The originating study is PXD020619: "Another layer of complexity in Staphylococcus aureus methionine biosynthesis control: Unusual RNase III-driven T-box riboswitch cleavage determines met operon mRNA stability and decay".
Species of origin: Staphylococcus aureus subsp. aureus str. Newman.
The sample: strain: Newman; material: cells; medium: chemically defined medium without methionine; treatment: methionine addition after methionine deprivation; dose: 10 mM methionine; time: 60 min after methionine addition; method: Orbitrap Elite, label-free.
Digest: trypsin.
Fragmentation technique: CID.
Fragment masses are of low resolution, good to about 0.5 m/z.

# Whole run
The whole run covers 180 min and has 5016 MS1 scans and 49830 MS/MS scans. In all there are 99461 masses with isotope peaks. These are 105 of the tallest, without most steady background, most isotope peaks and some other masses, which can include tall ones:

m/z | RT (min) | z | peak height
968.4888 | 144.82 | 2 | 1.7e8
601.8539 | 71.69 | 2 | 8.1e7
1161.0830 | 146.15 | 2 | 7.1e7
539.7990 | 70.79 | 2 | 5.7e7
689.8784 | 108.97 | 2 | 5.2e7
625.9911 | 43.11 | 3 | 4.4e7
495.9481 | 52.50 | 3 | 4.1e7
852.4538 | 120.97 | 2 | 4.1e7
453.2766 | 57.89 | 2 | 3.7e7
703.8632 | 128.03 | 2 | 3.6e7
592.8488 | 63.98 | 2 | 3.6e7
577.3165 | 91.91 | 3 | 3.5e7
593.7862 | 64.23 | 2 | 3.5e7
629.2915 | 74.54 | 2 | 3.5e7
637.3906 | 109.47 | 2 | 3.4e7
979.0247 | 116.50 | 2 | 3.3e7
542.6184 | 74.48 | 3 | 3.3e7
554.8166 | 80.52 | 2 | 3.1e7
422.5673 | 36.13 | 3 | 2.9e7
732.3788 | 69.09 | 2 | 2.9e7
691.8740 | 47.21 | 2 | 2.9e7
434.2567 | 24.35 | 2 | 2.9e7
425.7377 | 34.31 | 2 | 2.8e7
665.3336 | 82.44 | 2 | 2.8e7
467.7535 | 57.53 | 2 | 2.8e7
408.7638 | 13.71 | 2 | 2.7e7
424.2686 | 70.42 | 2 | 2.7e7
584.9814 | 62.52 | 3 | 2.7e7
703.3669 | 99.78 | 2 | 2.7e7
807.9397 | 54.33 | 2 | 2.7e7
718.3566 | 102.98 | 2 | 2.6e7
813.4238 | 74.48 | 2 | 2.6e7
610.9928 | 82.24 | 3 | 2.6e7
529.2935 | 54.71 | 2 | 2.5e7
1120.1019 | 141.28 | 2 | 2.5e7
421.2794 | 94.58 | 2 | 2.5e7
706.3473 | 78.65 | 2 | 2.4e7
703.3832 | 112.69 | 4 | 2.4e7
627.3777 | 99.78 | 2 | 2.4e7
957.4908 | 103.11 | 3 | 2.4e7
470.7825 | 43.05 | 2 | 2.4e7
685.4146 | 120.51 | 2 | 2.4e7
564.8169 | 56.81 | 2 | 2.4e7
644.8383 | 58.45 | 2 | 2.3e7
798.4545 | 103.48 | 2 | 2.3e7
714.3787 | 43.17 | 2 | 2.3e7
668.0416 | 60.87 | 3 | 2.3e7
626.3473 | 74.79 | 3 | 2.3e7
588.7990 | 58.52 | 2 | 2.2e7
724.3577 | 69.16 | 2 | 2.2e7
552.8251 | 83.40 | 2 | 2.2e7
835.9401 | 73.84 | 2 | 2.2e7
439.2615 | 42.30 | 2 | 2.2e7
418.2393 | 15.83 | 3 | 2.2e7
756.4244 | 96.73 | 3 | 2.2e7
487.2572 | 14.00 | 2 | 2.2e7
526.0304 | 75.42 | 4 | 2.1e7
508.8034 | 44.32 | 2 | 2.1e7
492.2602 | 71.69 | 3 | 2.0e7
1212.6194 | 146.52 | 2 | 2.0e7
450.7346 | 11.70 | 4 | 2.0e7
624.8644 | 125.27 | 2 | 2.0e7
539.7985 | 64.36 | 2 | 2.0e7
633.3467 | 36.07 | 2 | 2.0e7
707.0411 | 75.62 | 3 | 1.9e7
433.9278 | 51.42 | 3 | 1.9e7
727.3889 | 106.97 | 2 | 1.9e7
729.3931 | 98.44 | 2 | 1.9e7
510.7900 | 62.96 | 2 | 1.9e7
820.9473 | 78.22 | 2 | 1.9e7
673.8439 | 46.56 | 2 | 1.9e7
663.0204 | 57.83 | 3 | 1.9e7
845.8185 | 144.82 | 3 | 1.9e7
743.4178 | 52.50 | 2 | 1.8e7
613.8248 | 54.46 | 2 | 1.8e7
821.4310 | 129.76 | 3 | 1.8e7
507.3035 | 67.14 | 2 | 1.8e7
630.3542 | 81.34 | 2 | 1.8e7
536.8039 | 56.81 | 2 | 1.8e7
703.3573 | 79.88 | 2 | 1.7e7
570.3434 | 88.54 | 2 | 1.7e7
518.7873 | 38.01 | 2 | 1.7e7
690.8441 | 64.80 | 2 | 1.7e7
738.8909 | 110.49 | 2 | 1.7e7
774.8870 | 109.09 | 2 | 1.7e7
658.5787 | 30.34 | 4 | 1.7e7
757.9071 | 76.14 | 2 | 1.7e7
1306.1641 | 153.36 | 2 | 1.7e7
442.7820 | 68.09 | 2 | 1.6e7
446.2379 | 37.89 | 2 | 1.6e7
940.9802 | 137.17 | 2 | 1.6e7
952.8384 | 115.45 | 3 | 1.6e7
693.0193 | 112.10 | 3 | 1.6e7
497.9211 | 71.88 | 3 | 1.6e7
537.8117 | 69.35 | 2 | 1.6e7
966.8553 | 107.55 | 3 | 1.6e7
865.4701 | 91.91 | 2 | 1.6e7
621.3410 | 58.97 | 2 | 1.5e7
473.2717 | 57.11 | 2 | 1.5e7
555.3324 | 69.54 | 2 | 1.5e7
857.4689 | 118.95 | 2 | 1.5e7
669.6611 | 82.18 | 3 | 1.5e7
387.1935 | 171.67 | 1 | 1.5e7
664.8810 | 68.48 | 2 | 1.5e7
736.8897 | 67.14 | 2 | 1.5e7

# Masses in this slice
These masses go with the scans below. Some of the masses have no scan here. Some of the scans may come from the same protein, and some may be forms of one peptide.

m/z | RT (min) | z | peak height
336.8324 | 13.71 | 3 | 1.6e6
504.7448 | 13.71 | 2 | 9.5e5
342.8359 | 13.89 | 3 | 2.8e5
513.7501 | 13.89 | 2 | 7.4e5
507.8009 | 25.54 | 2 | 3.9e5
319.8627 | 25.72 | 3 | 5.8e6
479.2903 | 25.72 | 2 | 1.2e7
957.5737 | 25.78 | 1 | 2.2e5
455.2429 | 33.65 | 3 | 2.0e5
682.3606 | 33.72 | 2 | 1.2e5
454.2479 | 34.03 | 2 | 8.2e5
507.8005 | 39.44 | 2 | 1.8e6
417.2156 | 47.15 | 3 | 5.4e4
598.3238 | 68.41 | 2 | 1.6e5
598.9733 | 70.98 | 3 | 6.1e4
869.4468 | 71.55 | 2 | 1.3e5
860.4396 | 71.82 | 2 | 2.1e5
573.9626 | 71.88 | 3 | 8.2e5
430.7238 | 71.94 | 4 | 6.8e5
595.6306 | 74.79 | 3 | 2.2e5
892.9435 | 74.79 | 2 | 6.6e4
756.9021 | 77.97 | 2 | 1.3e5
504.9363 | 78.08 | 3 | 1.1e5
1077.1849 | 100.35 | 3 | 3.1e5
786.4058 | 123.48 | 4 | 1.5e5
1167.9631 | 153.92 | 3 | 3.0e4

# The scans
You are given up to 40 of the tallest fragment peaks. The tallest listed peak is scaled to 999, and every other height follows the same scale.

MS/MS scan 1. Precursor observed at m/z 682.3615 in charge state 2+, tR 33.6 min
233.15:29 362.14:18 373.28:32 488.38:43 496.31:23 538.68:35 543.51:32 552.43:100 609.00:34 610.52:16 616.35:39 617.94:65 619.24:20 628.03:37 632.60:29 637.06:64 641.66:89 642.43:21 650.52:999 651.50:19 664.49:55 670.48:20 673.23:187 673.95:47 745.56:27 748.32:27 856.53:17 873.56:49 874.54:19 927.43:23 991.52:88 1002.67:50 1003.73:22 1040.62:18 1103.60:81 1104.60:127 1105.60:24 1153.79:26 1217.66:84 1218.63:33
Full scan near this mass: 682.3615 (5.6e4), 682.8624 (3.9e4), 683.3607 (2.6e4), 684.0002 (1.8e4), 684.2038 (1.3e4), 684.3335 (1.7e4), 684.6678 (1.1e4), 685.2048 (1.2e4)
Ranked matches:
* M[+15.9949]LTEQEKDIIK [99%]
From: nitric oxide dioxygenase (NWMN_0175, A0A0H3K6G1)
Peak assignments:
233.15 29 a2
362.14 18 b3
373.28 32 ?
488.38 43 y4
496.31 23 b8^2
538.68 35 ?
543.51 32 ?
552.43 100 y9^2
609.00 34 y10^2
610.52 16 ?
616.35 39 y5
617.94 65 ?
619.24 20 b5
628.03 37 ?
632.60 29 ?
637.06 64 ?
641.66 89 ?
642.43 21 ?
650.52 999 ?
651.50 19 ?
664.49 55 ?
670.48 20 ?
673.23 187 p-H2O^2
673.95 47 ?
745.56 27 y6
748.32 27 b6
856.53 17 y7-NH3
873.56 49 y7
874.54 19 y7 iso1
927.43 23 ?
991.52 88 b8
1002.67 50 y8
1003.73 22 y8 iso1
1040.62 18 ?
1103.60 81 y9
1104.60 127 b9
1105.60 24 b9 iso1
1153.79 26 ?
1217.66 84 b10
1218.63 33 b10 iso1

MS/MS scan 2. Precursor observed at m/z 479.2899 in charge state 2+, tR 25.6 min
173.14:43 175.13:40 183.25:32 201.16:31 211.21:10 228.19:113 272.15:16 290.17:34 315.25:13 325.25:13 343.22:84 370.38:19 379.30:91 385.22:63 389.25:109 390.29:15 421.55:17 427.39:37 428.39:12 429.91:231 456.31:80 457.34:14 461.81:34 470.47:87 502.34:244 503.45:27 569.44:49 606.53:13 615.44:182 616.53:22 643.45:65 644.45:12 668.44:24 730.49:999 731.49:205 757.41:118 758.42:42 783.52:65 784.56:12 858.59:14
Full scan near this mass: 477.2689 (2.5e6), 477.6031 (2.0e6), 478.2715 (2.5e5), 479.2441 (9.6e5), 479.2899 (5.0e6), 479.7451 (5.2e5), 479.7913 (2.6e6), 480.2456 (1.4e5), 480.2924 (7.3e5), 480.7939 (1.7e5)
Ranked matches:
* VKDIIVDR [99%]
From: Acyl carrier protein (acpP, A6QGD2)
Peak assignments:
173.14 43 ?
175.13 40 y1
183.25 32 ?
201.16 31 ?
211.21 10 b2-NH3
228.19 113 b2
272.15 16 ?
290.17 34 y2
315.25 13 a3
325.25 13 b3-H2O
343.22 84 b3
370.38 19 ?
379.30 91 ?
385.22 63 ?
389.25 109 y3
390.29 15 y3 iso1
421.55 17 ?
427.39 37 ?
428.39 12 ?
429.91 231 y7^2
456.31 80 b4
457.34 14 b4 iso1
461.81 34 ?
470.47 87 p-H2O^2
502.34 244 y4
503.45 27 y4 iso1
569.44 49 b5
606.53 13 ?
615.44 182 y5
616.53 22 y5 iso1
643.45 65 ?
644.45 12 ?
668.44 24 b6
730.49 999 y6
731.49 205 y6 iso1
757.41 118 ?
758.42 42 ?
783.52 65 b7
784.56 12 b7 iso1
858.59 14 ?

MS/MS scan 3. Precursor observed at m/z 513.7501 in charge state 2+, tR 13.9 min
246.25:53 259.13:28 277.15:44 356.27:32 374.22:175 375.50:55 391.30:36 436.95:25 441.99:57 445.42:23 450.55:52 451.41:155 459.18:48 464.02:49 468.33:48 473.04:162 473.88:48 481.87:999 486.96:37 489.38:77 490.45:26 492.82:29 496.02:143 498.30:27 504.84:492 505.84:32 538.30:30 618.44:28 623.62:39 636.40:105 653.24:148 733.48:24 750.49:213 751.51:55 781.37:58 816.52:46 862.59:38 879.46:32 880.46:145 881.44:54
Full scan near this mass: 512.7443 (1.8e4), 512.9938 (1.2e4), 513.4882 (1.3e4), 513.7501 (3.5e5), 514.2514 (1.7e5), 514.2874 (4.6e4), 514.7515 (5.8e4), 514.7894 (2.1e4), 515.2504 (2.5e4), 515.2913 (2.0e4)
Ranked matches:
* M[+15.9949]ENFDKVK [99%]
From: Acyl carrier protein (acpP, A6QGD2)
Peak assignments:
246.25 53 y2
259.13 28 b2-H2O
277.15 44 b2
356.27 32 y3-H2O
374.22 175 b3-NH3 or y3
375.50 55 ?
391.30 36 ?
436.95 25 ?
441.99 57 ?
445.42 23 ?
450.55 52 ?
451.41 155 ?
459.18 48 ?
464.02 49 ?
468.33 48 ?
473.04 162 ?
473.88 48 ?
481.87 999 ?
486.96 37 ?
489.38 77 y4
490.45 26 y4 iso1
492.82 29 ?
496.02 143 ?
498.30 27 ?
504.84 492 p-H2O^2
505.84 32 ?
538.30 30 b4
618.44 28 y5-H2O
623.62 39 ?
636.40 105 y5
653.24 148 b5
733.48 24 y6-NH3
750.49 213 y6
751.51 55 y6 iso1
781.37 58 b6
816.52 46 ?
862.59 38 ?
879.46 32 y7
880.46 145 b7
881.44 54 b7 iso1

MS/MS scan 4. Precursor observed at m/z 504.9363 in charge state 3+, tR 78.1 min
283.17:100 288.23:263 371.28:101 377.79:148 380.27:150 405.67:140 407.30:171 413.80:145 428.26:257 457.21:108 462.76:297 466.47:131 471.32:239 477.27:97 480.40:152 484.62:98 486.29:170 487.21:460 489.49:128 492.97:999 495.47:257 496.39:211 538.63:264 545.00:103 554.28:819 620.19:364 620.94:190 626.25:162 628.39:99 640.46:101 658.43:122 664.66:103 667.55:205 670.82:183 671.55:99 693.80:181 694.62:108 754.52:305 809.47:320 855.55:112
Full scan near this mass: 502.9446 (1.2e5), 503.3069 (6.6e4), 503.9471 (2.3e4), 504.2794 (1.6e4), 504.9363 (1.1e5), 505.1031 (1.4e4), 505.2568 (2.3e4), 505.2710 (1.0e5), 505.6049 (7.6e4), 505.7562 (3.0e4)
Ranked matches:
* EKGTEITSIFYPK [99%]
From: nitric oxide dioxygenase (NWMN_0175, A0A0H3K6G1)
Peak assignments:
283.17 100 ?
288.23 263 ?
371.28 101 ?
377.79 148 y6^2
380.27 150 b7^2
405.67 140 ?
407.30 171 y3
413.80 145 ?
428.26 257 y7^2
457.21 108 ?
462.76 297 ?
466.47 131 ?
471.32 239 ?
477.27 97 ?
480.40 152 b9^2
484.62 98 ?
486.29 170 ?
487.21 460 ?
489.49 128 ?
492.97 999 ?
495.47 257 ?
496.39 211 ?
538.63 264 ?
545.00 103 ?
554.28 819 y4
620.19 364 ?
620.94 190 ?
626.25 162 ?
628.39 99 y11^2
640.46 101 ?
658.43 122 b6
664.66 103 ?
667.55 205 y5
670.82 183 ?
671.55 99 ?
693.80 181 ?
694.62 108 ?
754.52 305 y6
809.47 320 ?
855.55 112 y7

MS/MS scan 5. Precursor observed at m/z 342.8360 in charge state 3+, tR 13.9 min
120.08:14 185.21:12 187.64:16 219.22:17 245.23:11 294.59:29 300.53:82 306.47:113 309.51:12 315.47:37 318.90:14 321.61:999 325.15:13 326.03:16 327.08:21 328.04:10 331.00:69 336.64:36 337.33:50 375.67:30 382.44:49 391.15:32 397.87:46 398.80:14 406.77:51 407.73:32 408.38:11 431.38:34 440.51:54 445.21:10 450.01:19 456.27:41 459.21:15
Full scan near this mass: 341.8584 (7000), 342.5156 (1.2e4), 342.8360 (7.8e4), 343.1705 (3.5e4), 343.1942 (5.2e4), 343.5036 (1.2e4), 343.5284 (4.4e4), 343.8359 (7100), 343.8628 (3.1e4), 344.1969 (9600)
Ranked matches:
* M[+15.9949]ENFDKVK [90%]
From: Acyl carrier protein (acpP, A6QGD2)
Peak assignments:
120.08 14 ?
185.21 12 ?
187.64 16 ?
219.22 17 ?
245.23 11 ?
294.59 29 ?
300.53 82 ?
306.47 113 ?
309.51 12 ?
315.47 37 ?
318.90 14 ?
321.61 999 ?
325.15 13 ?
326.03 16 ?
327.08 21 b5^2
328.04 10 ?
331.00 69 ?
336.64 36 ?
337.33 50 ?
375.67 30 y6^2
382.44 49 ?
391.15 32 ?
397.87 46 ?
398.80 14 ?
406.77 51 ?
407.73 32 ?
408.38 11 ?
431.38 34 ?
440.51 54 ?
445.21 10 ?
450.01 19 ?
456.27 41 ?
459.21 15 ?

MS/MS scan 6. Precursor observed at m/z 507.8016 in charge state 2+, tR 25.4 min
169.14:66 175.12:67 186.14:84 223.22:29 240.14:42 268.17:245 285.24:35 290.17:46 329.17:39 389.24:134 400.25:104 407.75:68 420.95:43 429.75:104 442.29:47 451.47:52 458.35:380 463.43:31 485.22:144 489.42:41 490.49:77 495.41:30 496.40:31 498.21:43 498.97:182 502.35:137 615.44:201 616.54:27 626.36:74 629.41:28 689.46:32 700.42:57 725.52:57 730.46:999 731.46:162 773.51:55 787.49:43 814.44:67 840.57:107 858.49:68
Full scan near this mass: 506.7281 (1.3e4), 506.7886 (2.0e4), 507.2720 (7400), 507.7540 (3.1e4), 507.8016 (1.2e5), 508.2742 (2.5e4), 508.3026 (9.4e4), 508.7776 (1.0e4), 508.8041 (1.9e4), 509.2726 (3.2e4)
Against scan 2, the neutral mass is about 57.02 Da heavier. Shared peaks include that scan's y1, y2, y3, y4, y5, y6 and y7^2. Shifted by that mass: scan 2's b2 to 285.24, b3 to 400.25, b5 to 626.36, b6 to 725.52.
Ranked matches:
* [+57.0215]-VKDIIVDR [80%]
From: Acyl carrier protein (acpP, A6QGD2), if the peptide is right
Peak assignments:
169.14 66 ?
175.12 67 y1
186.14 84 ?
223.22 29 ?
240.14 42 ?
268.17 245 b2-NH3
285.24 35 b2
290.17 46 y2
329.17 39 ?
389.24 134 y3
400.25 104 b3
407.75 68 ?
420.95 43 ?
429.75 104 y7^2
442.29 47 ?
451.47 52 ?
458.35 380 ?
463.43 31 ?
485.22 144 ?
489.42 41 ?
490.49 77 ?
495.41 30 b4-H2O
496.40 31 b4-NH3
498.21 43 ?
498.97 182 p-H2O^2
502.35 137 y4
615.44 201 y5
616.54 27 y5 iso1
626.36 74 b5
629.41 28 ?
689.46 32 ?
700.42 57 ?
725.52 57 b6
730.46 999 y6
731.46 162 y6 iso1
773.51 55 ?
787.49 43 ?
814.44 67 ?
840.57 107 b7 or y7-H2O
858.49 68 y7

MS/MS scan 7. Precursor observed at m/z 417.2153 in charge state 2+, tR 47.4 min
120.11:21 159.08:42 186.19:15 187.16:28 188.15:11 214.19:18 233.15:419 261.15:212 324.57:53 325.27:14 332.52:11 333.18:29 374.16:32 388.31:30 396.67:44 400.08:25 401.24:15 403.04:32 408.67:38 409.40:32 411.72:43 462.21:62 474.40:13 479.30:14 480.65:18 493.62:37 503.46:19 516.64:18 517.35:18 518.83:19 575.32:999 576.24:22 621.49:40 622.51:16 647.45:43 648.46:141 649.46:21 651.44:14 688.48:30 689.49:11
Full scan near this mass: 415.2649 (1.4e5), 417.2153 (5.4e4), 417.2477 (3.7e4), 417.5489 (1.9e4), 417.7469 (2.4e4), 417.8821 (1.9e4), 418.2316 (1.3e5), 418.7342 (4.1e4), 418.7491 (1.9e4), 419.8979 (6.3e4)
Ranked matches: no peptide assigned

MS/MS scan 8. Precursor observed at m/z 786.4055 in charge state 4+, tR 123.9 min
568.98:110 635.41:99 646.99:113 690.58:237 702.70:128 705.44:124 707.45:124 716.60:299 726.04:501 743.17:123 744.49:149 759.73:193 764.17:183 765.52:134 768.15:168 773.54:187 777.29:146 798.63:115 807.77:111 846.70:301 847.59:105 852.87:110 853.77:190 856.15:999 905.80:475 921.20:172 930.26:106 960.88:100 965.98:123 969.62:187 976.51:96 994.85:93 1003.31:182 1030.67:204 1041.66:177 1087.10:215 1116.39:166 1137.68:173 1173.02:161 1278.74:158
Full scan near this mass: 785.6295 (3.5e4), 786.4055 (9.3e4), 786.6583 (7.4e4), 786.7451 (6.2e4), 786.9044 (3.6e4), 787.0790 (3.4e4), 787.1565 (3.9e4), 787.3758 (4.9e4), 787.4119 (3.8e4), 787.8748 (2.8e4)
Ranked matches:
* DKQGYIGAEELQVFLANKPEIYIC[+57.0215]GGTK picked at isotope +1 [85%]
From: nitric oxide dioxygenase (NWMN_0175, A0A0H3K6G1)
Peak assignments:
568.98 110 ?
635.41 99 y6
646.99 113 y17^3
690.58 237 y12^2
702.70 128 ?
705.44 124 b6
707.45 124 ?
716.60 299 b13^2
726.04 501 y13^2
743.17 123 ?
744.49 149 b20^3 or b7-H2O
759.73 193 ?
764.17 183 ?
765.52 134 ?
768.15 168 ?
773.54 187 ?
777.29 146 ?
798.63 115 ?
807.77 111 ?
846.70 301 b15^2
847.59 105 ?
852.87 110 ?
853.77 190 ?
856.15 999 y15^2
905.80 475 y16^2
921.20 172 ?
930.26 106 ?
960.88 100 ?
965.98 123 ?
969.62 187 y17^2
976.51 96 ?
994.85 93 ?
1003.31 182 b18^2
1030.67 204 ?
1041.66 177 ?
1087.10 215 ?
1116.39 166 b20^2
1137.68 173 y10
1173.02 161 b21^2
1278.74 158 ?

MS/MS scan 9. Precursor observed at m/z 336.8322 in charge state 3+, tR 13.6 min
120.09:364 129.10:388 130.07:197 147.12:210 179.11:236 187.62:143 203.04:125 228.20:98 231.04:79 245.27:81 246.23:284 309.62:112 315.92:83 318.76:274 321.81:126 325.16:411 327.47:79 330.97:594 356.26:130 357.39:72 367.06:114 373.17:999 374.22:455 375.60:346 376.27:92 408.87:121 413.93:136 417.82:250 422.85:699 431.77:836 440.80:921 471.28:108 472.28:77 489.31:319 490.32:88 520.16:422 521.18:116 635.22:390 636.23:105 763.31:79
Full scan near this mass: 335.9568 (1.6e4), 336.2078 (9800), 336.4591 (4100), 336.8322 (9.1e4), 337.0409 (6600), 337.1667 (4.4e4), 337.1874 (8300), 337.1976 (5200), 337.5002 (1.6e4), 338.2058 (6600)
Against scan 3, the neutral mass is about 18.01 Da lighter. The peaks in common include that scan's y2 and y4. Moved by the same mass: scan 3's b4 to 520.16, b5 to 635.22, b6 to 763.31.
Ranked matches:
* M[+15.9949]E[-18.0106]NFDKVK [90%]
From: Acyl carrier protein (acpP, A6QGD2)
Peak assignments:
120.09 364 imm(F)
129.10 388 y1-H2O
130.07 197 ?
147.12 210 y1
179.11 236 ?
187.62 143 ?
203.04 125 ?
228.20 98 y2-H2O
231.04 79 a2
245.27 81 y4^2
246.23 284 y2
309.62 112 ?
315.92 83 ?
318.76 274 y5^2
321.81 126 ?
325.16 411 ?
327.47 79 ?
330.97 594 p-H2O^3
356.26 130 y3-H2O
357.39 72 ?
367.06 114 ?
373.17 999 b3
374.22 455 ?
375.60 346 y6^2
376.27 92 ?
408.87 121 ?
413.93 136 ?
417.82 250 ?
422.85 699 ?
431.77 836 ?
440.80 921 ?
471.28 108 y4-H2O
472.28 77 ?
489.31 319 y4
490.32 88 y4 iso1
520.16 422 b4
521.18 116 b4 iso1
635.22 390 b5
636.23 105 b5 iso1
763.31 79 b6

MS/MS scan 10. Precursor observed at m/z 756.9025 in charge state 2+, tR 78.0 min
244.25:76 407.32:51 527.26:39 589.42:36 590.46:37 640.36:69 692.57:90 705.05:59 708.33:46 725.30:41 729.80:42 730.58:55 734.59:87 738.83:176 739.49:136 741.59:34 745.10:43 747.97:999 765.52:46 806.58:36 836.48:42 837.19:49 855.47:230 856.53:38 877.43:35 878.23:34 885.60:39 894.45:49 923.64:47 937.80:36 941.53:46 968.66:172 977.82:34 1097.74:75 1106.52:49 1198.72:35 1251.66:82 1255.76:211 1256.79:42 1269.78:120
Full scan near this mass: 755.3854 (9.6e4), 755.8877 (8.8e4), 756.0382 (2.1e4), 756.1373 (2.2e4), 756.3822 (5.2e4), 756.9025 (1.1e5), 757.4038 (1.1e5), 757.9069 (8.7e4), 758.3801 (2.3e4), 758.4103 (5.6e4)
Ranked matches:
* EKGTEITSIFYPK [99%]
From: nitric oxide dioxygenase (NWMN_0175, A0A0H3K6G1)
Peak assignments:
244.25 76 y2
407.32 51 y3
527.26 39 b5-H2O
589.42 36 ?
590.46 37 ?
640.36 69 b6-H2O
692.57 90 y12^2
705.05 59 ?
708.33 46 ?
725.30 41 ?
729.80 42 ?
730.58 55 ?
734.59 87 ?
738.83 176 ?
739.49 136 ?
741.59 34 b7-H2O
745.10 43 ?
747.97 999 p-H2O^2
765.52 46 ?
806.58 36 ?
836.48 42 ?
837.19 49 ?
855.47 230 y7
856.53 38 y7 iso1
877.43 35 ?
878.23 34 ?
885.60 39 ?
894.45 49 ?
923.64 47 ?
937.80 36 ?
941.53 46 b9-H2O
968.66 172 y8
977.82 34 ?
1097.74 75 y9
1106.52 49 b10
1198.72 35 y10
1251.66 82 b11-H2O
1255.76 211 y11
1256.79 42 y11 iso1
1269.78 120 b11

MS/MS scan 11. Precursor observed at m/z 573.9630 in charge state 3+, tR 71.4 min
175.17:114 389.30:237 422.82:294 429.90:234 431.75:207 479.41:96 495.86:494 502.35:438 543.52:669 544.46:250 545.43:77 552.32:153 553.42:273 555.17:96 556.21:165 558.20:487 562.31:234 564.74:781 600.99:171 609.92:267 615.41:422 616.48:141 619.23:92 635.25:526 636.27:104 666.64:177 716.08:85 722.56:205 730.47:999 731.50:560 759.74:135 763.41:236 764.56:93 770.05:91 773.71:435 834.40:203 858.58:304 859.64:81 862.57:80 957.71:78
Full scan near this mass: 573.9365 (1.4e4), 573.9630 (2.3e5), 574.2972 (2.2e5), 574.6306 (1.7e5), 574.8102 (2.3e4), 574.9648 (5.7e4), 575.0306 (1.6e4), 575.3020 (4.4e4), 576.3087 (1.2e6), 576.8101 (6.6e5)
Against scan 9, the neutral mass is about 711.39 Da heavier. Recurring here: scan 9's b5 and b6. Shifted by that mass: scan 9's y1 to 858.58 (y7 here), y2 to 957.71 (y8 here).
Ranked matches:
* M[+15.9949]E[-18.0106]NFDKVKDIIVDR [85%]
From: Acyl carrier protein (acpP, A6QGD2)
Peak assignments:
175.17 114 y1
389.30 237 y3
422.82 294 b7-H2O^2
429.90 234 y7^2
431.75 207 b7^2
479.41 96 y8^2
495.86 494 b8^2
502.35 438 y4
543.52 669 y9^2
544.46 250 ?
545.43 77 ?
552.32 153 ?
553.42 273 b9^2
555.17 96 ?
556.21 165 ?
558.20 487 ?
562.31 234 ?
564.74 781 ?
600.99 171 y10^2 or b10-H2O^2
609.92 267 b10^2
615.41 422 y5
616.48 141 y5 iso1
619.23 92 ?
635.25 526 b5
636.27 104 b5 iso1
666.64 177 b11^2
716.08 85 b12^2
722.56 205 y12-H2O^2
730.47 999 y6
731.50 560 ?
759.74 135 ?
763.41 236 b6
764.56 93 b6 iso1
770.05 91 ?
773.71 435 b13^2
834.40 203 ?
858.58 304 y7
859.64 81 y7 iso1
862.57 80 b7
957.71 78 y8

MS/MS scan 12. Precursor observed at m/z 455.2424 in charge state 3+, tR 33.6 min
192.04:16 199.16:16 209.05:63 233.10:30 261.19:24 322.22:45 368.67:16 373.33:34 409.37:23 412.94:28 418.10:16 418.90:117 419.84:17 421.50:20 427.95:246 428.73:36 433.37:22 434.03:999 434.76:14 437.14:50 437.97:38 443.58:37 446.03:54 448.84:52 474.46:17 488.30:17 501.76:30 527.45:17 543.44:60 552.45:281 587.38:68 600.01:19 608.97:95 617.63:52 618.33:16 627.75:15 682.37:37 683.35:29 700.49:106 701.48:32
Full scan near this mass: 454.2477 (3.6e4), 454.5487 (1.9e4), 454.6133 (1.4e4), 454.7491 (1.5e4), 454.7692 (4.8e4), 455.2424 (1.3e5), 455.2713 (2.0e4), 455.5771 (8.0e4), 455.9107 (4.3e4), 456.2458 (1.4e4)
Ranked matches:
* M[+15.9949]LTEQEKDIIK [99%]
From: nitric oxide dioxygenase (NWMN_0175, A0A0H3K6G1)
Peak assignments:
192.04 16 ?
199.16 16 ?
209.05 63 ?
233.10 30 a2
261.19 24 b2
322.22 45 ?
368.67 16 ?
373.33 34 ?
409.37 23 ?
412.94 28 ?
418.10 16 ?
418.90 117 ?
419.84 17 ?
421.50 20 ?
427.95 246 ?
428.73 36 ?
433.37 22 ?
434.03 999 ?
434.76 14 ?
437.14 50 ?
437.97 38 ?
443.58 37 ?
446.03 54 ?
448.84 52 ?
474.46 17 ?
488.30 17 ?
501.76 30 y8^2
527.45 17 ?
543.44 60 ?
552.45 281 y9^2
587.38 68 ?
600.01 19 ?
608.97 95 y10^2
617.63 52 ?
618.33 16 ?
627.75 15 ?
682.37 37 ?
683.35 29 ?
700.49 106 ?
701.48 32 ?

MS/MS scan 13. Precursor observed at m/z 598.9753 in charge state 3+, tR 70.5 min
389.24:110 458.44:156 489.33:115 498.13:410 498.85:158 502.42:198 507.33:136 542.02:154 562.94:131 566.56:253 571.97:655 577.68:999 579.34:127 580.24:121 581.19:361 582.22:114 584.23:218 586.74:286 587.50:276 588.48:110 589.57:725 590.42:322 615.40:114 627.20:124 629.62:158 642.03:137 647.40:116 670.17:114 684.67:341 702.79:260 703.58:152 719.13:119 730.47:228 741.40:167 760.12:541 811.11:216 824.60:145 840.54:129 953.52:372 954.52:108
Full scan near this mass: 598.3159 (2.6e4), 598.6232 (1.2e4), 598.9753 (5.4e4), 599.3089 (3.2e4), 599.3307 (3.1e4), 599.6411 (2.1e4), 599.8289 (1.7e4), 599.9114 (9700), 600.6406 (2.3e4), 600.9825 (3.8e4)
Relative to scan 11, this peptide measures about 75.04 Da heavier. Shared peaks include scan 11's y3, y4, y5 and y6. Moved by the same mass, divided by the ion's charge: that scan's b10^2 to 647.40, b13^2 to 811.11.
Ranked matches:
* M[+15.9949]ENFDKVK[+57.0215]DIIVDR [55%]
* M[+15.9949]ENFDK[+57.0215]VKDIIVDR [25%]
From: Acyl carrier protein (acpP, A6QGD2)
Peak assignments (first sequence):
389.24 110 y3
458.44 156 y7^2
489.33 115 ?
498.13 410 ?
498.85 158 ?
502.42 198 y4
507.33 136 ?
542.02 154 ?
562.94 131 ?
566.56 253 ?
571.97 655 y9^2
577.68 999 ?
579.34 127 ?
580.24 121 ?
581.19 361 ?
582.22 114 ?
584.23 218 ?
586.74 286 ?
587.50 276 ?
588.48 110 ?
589.57 725 ?
590.42 322 ?
615.40 114 y5
627.20 124 ?
629.62 158 y10^2
642.03 137 ?
647.40 116 b10^2
670.17 114 ?
684.67 341 ?
702.79 260 y11^2
703.58 152 ?
719.13 119 ?
730.47 228 y6
741.40 167 ?
760.12 541 y12^2
811.11 216 b13^2
824.60 145 y13^2
840.54 129 ?
953.52 372 ?
954.52 108 ?

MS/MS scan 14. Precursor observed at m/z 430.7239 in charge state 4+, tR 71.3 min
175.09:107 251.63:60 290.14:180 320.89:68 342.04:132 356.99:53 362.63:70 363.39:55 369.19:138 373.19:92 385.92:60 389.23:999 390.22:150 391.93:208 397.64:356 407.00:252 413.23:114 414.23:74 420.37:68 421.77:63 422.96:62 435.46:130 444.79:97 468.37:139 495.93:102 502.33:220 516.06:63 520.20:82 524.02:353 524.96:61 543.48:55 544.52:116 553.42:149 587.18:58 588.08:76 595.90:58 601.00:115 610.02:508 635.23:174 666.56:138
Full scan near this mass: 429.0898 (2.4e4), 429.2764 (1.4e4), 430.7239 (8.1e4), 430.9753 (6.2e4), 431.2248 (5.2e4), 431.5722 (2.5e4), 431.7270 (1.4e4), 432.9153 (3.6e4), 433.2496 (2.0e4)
The same neutral mass as scan 11, at another charge and at about the same time. The peaks in common include scan 11's b8^2, b9^2, b10^2, b11^2, y1, y3, y4 and y9^2.
Ranked matches:
* M[+15.9949]E[-18.0106]NFDKVKDIIVDR [75%]
* M[+15.9949]ENFD[-18.0106]KVKDIIVDR [10%]
From: Acyl carrier protein (acpP, A6QGD2)
Peak assignments (first sequence):
175.09 107 y1
251.63 60 y4^2
290.14 180 y2
320.89 68 ?
342.04 132 ?
356.99 53 ?
362.63 70 ?
363.39 55 ?
369.19 138 b9^3
373.19 92 b3
385.92 60 ?
389.23 999 y3
390.22 150 y3 iso1
391.93 208 ?
397.64 356 ?
407.00 252 b10^3
413.23 114 ?
414.23 74 ?
420.37 68 ?
421.77 63 ?
422.96 62 ?
435.46 130 ?
444.79 97 ?
468.37 139 ?
495.93 102 b8^2
502.33 220 y4
516.06 63 ?
520.20 82 b4
524.02 353 ?
524.96 61 ?
543.48 55 y9^2
544.52 116 ?
553.42 149 b9^2
587.18 58 ?
588.08 76 ?
595.90 58 ?
601.00 115 y10^2 or b10-H2O^2
610.02 508 b10^2
635.23 174 b5
666.56 138 b11^2

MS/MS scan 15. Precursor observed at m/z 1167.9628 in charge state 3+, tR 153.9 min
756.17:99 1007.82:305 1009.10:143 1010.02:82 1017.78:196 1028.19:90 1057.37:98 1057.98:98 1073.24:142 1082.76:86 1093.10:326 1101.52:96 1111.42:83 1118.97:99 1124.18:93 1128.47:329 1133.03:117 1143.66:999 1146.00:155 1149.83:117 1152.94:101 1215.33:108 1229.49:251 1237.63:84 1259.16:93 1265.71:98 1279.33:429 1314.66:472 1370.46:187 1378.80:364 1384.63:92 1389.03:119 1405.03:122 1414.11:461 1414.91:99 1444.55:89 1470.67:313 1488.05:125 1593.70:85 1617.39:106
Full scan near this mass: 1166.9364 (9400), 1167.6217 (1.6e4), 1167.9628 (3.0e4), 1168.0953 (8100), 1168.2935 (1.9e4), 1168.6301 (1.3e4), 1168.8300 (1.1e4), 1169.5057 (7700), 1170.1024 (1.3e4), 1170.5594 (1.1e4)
Ranked matches:
* GMQSSALAQAVMAAAVNIDN[+0.9840]LSVIKPVIMPVAYK [45%]
* GMQSSALAQAVMAAAVN[+0.9840]IDNLSVIKPVIMPVAYK [40%]
From: nitric oxide dioxygenase (NWMN_0175, A0A0H3K6G1)
Peak assignments (first sequence):
756.17 99 ?
1007.82 305 ?
1009.10 143 ?
1010.02 82 ?
1017.78 196 y9
1028.19 90 ?
1057.37 98 ?
1057.98 98 y19^2
1073.24 142 b22^2
1082.76 86 ?
1093.10 326 y20^2
1101.52 96 ?
1111.42 83 ?
1118.97 99 ?
1124.18 93 ?
1128.47 329 ?
1133.03 117 ?
1143.66 999 ?
1146.00 155 y10
1149.83 117 ?
1152.94 101 ?
1215.33 108 ?
1229.49 251 ?
1237.63 84 ?
1259.16 93 y11
1265.71 98 ?
1279.33 429 y24^2
1314.66 472 y25^2
1370.46 187 ?
1378.80 364 y26^2
1384.63 92 ?
1389.03 119 b15 or b28-H2O^2
1405.03 122 ?
1414.11 461 ?
1414.91 99 ?
1444.55 89 ?
1470.67 313 ?
1488.05 125 b16
1593.70 85 y31^2
1617.39 106 ?

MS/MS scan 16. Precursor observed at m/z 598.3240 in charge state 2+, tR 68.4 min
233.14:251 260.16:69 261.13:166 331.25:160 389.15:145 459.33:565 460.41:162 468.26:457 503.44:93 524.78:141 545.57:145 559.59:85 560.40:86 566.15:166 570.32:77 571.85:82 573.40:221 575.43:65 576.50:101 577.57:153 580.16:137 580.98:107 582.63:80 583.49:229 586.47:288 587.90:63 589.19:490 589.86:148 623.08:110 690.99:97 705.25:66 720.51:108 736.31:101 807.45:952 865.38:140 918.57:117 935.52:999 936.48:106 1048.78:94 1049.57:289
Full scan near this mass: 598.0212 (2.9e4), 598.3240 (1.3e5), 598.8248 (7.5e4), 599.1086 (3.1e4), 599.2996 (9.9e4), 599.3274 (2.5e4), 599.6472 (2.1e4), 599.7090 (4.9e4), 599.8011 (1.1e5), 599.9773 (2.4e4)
Ranked matches:
* FLQSM[+15.9949]IEALK [99%]
From: nitric oxide dioxygenase (NWMN_0175, A0A0H3K6G1)
Peak assignments:
233.14 251 a2
260.16 69 y2
261.13 166 b2
331.25 160 y3
389.15 145 b3
459.33 565 b4-NH3 or y8-H2O^2
460.41 162 ?
468.26 457 y8^2
503.44 93 ?
524.78 141 y9^2
545.57 145 ?
559.59 85 ?
560.40 86 ?
566.15 166 ?
570.32 77 ?
571.85 82 ?
573.40 221 y5
575.43 65 ?
576.50 101 ?
577.57 153 ?
580.16 137 ?
580.98 107 ?
582.63 80 ?
583.49 229 ?
586.47 288 ?
587.90 63 ?
589.19 490 p-H2O^2
589.86 148 ?
623.08 110 ?
690.99 97 ?
705.25 66 ?
720.51 108 y6
736.31 101 b6
807.45 952 y7
865.38 140 b7
918.57 117 y8-NH3 or b8-H2O
935.52 999 y8
936.48 106 b8
1048.78 94 ?
1049.57 289 b9

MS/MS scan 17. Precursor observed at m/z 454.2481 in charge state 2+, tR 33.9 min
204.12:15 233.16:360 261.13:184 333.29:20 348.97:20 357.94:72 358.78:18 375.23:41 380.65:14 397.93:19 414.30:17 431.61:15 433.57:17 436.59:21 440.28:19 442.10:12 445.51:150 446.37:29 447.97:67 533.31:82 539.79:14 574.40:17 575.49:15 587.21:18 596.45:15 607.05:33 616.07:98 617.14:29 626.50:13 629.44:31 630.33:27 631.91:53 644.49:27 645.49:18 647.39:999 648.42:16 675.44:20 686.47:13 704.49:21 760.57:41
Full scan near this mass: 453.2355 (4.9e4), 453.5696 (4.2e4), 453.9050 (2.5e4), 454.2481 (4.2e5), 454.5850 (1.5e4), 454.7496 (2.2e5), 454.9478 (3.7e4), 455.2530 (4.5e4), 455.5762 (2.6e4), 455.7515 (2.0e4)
Ranked matches: no confident match

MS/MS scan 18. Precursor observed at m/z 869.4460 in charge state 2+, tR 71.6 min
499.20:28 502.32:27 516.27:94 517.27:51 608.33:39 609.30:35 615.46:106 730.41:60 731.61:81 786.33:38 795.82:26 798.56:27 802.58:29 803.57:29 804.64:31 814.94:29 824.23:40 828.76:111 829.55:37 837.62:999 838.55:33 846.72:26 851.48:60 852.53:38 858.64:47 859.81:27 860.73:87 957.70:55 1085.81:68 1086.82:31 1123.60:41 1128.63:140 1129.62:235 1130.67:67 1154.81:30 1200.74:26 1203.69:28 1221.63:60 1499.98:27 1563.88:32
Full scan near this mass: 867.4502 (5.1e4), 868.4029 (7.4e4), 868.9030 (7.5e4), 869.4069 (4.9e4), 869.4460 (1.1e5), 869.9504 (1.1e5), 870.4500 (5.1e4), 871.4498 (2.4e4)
Compared with scan 11, the neutral mass is about 18.01 Da heavier. The peaks in common include that scan's y4, y5, y6, y7 and y8.
Ranked matches:
* M[+15.9949]ENFDKVKDIIVDR [99%]
From: Acyl carrier protein (acpP, A6QGD2)
Peak assignments:
499.20 28 ?
502.32 27 y4
516.27 94 ?
517.27 51 ?
608.33 39 ?
609.30 35 ?
615.46 106 y5
730.41 60 y6
731.61 81 y12^2
786.33 38 ?
795.82 26 ?
798.56 27 ?
802.58 29 ?
803.57 29 ?
804.64 31 ?
814.94 29 ?
824.23 40 ?
828.76 111 ?
829.55 37 ?
837.62 999 ?
838.55 33 ?
846.72 26 ?
851.48 60 ?
852.53 38 ?
858.64 47 y7
859.81 27 y7 iso1
860.73 87 p-H2O^2
957.70 55 y8
1085.81 68 y9
1086.82 31 y9 iso1
1123.60 41 b9
1128.63 140 ?
1129.62 235 ?
1130.67 67 ?
1154.81 30 ?
1200.74 26 y10
1203.69 28 ?
1221.63 60 ?
1499.98 27 ?
1563.88 32 b13

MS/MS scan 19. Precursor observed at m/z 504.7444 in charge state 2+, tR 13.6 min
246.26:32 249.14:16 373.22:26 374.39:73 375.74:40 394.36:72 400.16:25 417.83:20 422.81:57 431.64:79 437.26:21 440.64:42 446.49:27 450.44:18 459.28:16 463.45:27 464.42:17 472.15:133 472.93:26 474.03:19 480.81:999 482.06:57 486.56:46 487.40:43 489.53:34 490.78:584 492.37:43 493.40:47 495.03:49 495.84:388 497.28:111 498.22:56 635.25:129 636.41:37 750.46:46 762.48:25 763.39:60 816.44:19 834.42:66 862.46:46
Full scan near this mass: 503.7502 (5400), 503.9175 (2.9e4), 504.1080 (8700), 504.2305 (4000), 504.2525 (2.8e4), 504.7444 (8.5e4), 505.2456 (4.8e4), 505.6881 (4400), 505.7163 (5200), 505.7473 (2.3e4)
Same neutral mass as scan 9, at another charge and at about the same time. Shared peaks include that scan's b3, b5, b6, y2 and y6^2.
Ranked matches:
* M[+15.9949]E[-18.0106]NFDKVK [90%]
From: Acyl carrier protein (acpP, A6QGD2)
Peak assignments:
246.26 32 y2
249.14 16 ?
373.22 26 b3
374.39 73 y3
375.74 40 y6^2
394.36 72 ?
400.16 25 ?
417.83 20 ?
422.81 57 ?
431.64 79 ?
437.26 21 ?
440.64 42 ?
446.49 27 ?
450.44 18 ?
459.28 16 ?
463.45 27 ?
464.42 17 ?
472.15 133 ?
472.93 26 ?
474.03 19 ?
480.81 999 ?
482.06 57 ?
486.56 46 ?
487.40 43 ?
489.53 34 ?
490.78 584 ?
492.37 43 ?
493.40 47 ?
495.03 49 ?
495.84 388 p-H2O^2
497.28 111 ?
498.22 56 ?
635.25 129 b5
636.41 37 ?
750.46 46 y6
762.48 25 ?
763.39 60 b6
816.44 19 ?
834.42 66 a7
862.46 46 b7

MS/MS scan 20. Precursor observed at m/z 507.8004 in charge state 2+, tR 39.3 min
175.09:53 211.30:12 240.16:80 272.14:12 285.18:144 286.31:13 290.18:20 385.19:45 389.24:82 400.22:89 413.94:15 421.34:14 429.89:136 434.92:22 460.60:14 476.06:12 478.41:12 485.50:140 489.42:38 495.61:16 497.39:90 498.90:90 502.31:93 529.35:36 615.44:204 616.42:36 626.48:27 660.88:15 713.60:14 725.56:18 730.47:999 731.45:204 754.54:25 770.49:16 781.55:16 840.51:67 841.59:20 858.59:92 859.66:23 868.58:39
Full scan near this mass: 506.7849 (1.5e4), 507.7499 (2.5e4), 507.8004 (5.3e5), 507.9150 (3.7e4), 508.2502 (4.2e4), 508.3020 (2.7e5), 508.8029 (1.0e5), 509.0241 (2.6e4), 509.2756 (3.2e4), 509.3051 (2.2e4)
Relative to scan 2, the neutral mass is about 57.02 Da heavier. The peaks in common include scan 2's y1, y2, y3, y4, y5, y6 and y7^2. Shifted by that mass: scan 2's b2 to 285.18, b3 to 400.22, b5 to 626.48.
Ranked matches:
* [+57.0215]-VKDIIVDR [80%]
From: Acyl carrier protein (acpP, A6QGD2), if the peptide is right
Peak assignments:
175.09 53 y1
211.30 12 ?
240.16 80 ?
272.14 12 ?
285.18 144 b2
286.31 13 ?
290.18 20 y2
385.19 45 ?
389.24 82 y3
400.22 89 b3
413.94 15 ?
421.34 14 ?
429.89 136 y7^2
434.92 22 ?
460.60 14 ?
476.06 12 ?
478.41 12 ?
485.50 140 ?
489.42 38 ?
495.61 16 ?
497.39 90 ?
498.90 90 p-H2O^2
502.31 93 y4
529.35 36 ?
615.44 204 y5
616.42 36 y5 iso1
626.48 27 b5
660.88 15 ?
713.60 14 ?
725.56 18 ?
730.47 999 y6
731.45 204 y6 iso1
754.54 25 ?
770.49 16 ?
781.55 16 ?
840.51 67 ?
841.59 20 ?
858.59 92 y7
859.66 23 y7 iso1
868.58 39 ?

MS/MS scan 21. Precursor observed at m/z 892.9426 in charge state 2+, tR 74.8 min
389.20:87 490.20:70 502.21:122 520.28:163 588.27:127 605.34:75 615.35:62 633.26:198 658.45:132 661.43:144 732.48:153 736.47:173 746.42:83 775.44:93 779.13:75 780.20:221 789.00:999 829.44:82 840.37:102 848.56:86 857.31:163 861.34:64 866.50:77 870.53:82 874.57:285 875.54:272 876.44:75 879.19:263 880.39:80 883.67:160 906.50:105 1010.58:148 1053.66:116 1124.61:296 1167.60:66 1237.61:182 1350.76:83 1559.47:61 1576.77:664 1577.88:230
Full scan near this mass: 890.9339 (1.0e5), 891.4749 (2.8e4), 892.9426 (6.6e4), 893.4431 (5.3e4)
Ranked matches:
* AHPELLNMFNQTNQK [99%]
From: nitric oxide dioxygenase (NWMN_0175, A0A0H3K6G1)
Peak assignments:
389.20 87 y3
490.20 70 y4
502.21 122 ?
520.28 163 a5
588.27 127 ?
605.34 75 ?
615.35 62 ?
633.26 198 a6
658.45 132 ?
661.43 144 b6
732.48 153 y6
736.47 173 ?
746.42 83 ?
775.44 93 b7
779.13 75 ?
780.20 221 ?
789.00 999 y13^2
829.44 82 ?
840.37 102 ?
848.56 86 y14-H2O^2
857.31 163 ?
861.34 64 y7-H2O
866.50 77 ?
870.53 82 ?
874.57 285 ?
875.54 272 ?
876.44 75 ?
879.19 263 ?
880.39 80 ?
883.67 160 ?
906.50 105 b8
1010.58 148 y8
1053.66 116 b9
1124.61 296 y9
1167.60 66 b10
1237.61 182 y10
1350.76 83 y11
1559.47 61 ?
1576.77 664 y13
1577.88 230 y13 iso1

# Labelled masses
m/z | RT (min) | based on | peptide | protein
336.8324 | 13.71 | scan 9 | M[+15.9949]E[-18.0106]NFDKVK | acpP
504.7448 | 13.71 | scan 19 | M[+15.9949]E[-18.0106]NFDKVK | acpP
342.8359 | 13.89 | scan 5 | M[+15.9949]ENFDKVK | acpP
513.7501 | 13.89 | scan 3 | M[+15.9949]ENFDKVK | acpP
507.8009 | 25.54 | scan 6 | [+57.0215]-VKDIIVDR (uncertain) | acpP, if the peptide is right
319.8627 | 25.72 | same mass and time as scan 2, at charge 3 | VKDIIVDR | acpP
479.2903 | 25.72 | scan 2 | VKDIIVDR | acpP
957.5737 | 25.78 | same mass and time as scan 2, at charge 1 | VKDIIVDR | acpP
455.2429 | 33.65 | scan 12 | M[+15.9949]LTEQEKDIIK | nitric oxide dioxygenase (A0A0H3K6G1)
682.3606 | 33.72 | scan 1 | M[+15.9949]LTEQEKDIIK | nitric oxide dioxygenase (A0A0H3K6G1)
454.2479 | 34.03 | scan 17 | not assigned | -
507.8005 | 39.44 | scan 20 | [+57.0215]-VKDIIVDR (uncertain) | acpP, if the peptide is right
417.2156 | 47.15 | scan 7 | not assigned | -
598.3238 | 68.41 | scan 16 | FLQSM[+15.9949]IEALK | nitric oxide dioxygenase (A0A0H3K6G1)
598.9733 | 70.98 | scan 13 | M[+15.9949]ENFDKVK[+57.0215]DIIVDR (site uncertain) | acpP
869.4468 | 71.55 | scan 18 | M[+15.9949]ENFDKVKDIIVDR | acpP
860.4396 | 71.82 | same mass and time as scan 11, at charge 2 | M[+15.9949]E[-18.0106]NFDKVKDIIVDR | acpP
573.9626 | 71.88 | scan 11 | M[+15.9949]E[-18.0106]NFDKVKDIIVDR | acpP
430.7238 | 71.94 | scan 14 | M[+15.9949]E[-18.0106]NFDKVKDIIVDR (site uncertain) | acpP
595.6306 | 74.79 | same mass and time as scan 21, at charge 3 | AHPELLNMFNQTNQK | nitric oxide dioxygenase (A0A0H3K6G1)
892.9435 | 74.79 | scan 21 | AHPELLNMFNQTNQK | nitric oxide dioxygenase (A0A0H3K6G1)
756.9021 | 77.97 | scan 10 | EKGTEITSIFYPK | nitric oxide dioxygenase (A0A0H3K6G1)
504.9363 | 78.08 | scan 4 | EKGTEITSIFYPK | nitric oxide dioxygenase (A0A0H3K6G1)
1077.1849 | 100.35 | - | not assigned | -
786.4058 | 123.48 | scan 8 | DKQGYIGAEELQVFLANKPEIYIC[+57.0215]GGTK picked at isotope +1 | nitric oxide dioxygenase (A0A0H3K6G1)
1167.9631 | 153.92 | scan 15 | GMQSSALAQAVMAAAVNIDN[+0.9840]LSVIKPVIMPVAYK (site uncertain) | nitric oxide dioxygenase (A0A0H3K6G1)

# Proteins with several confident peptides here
- Scans 1, 4, 8, 10, 12, 15, 16 and 21: 6 peptides of nitric oxide dioxygenase (NWMN_0175, A0A0H3K6G1). These scans cover residues 1-11, 19-31, 35-49, 51-84 and 322-359 of its 381 residues.
- Scans 2, 3, 5, 9, 11, 13, 14, 18 and 19: 3 peptides of Acyl carrier protein (acpP, A6QGD2). These scans cover residues 1-14 of its 77 residues. Scans 6 and 20 may belong here too.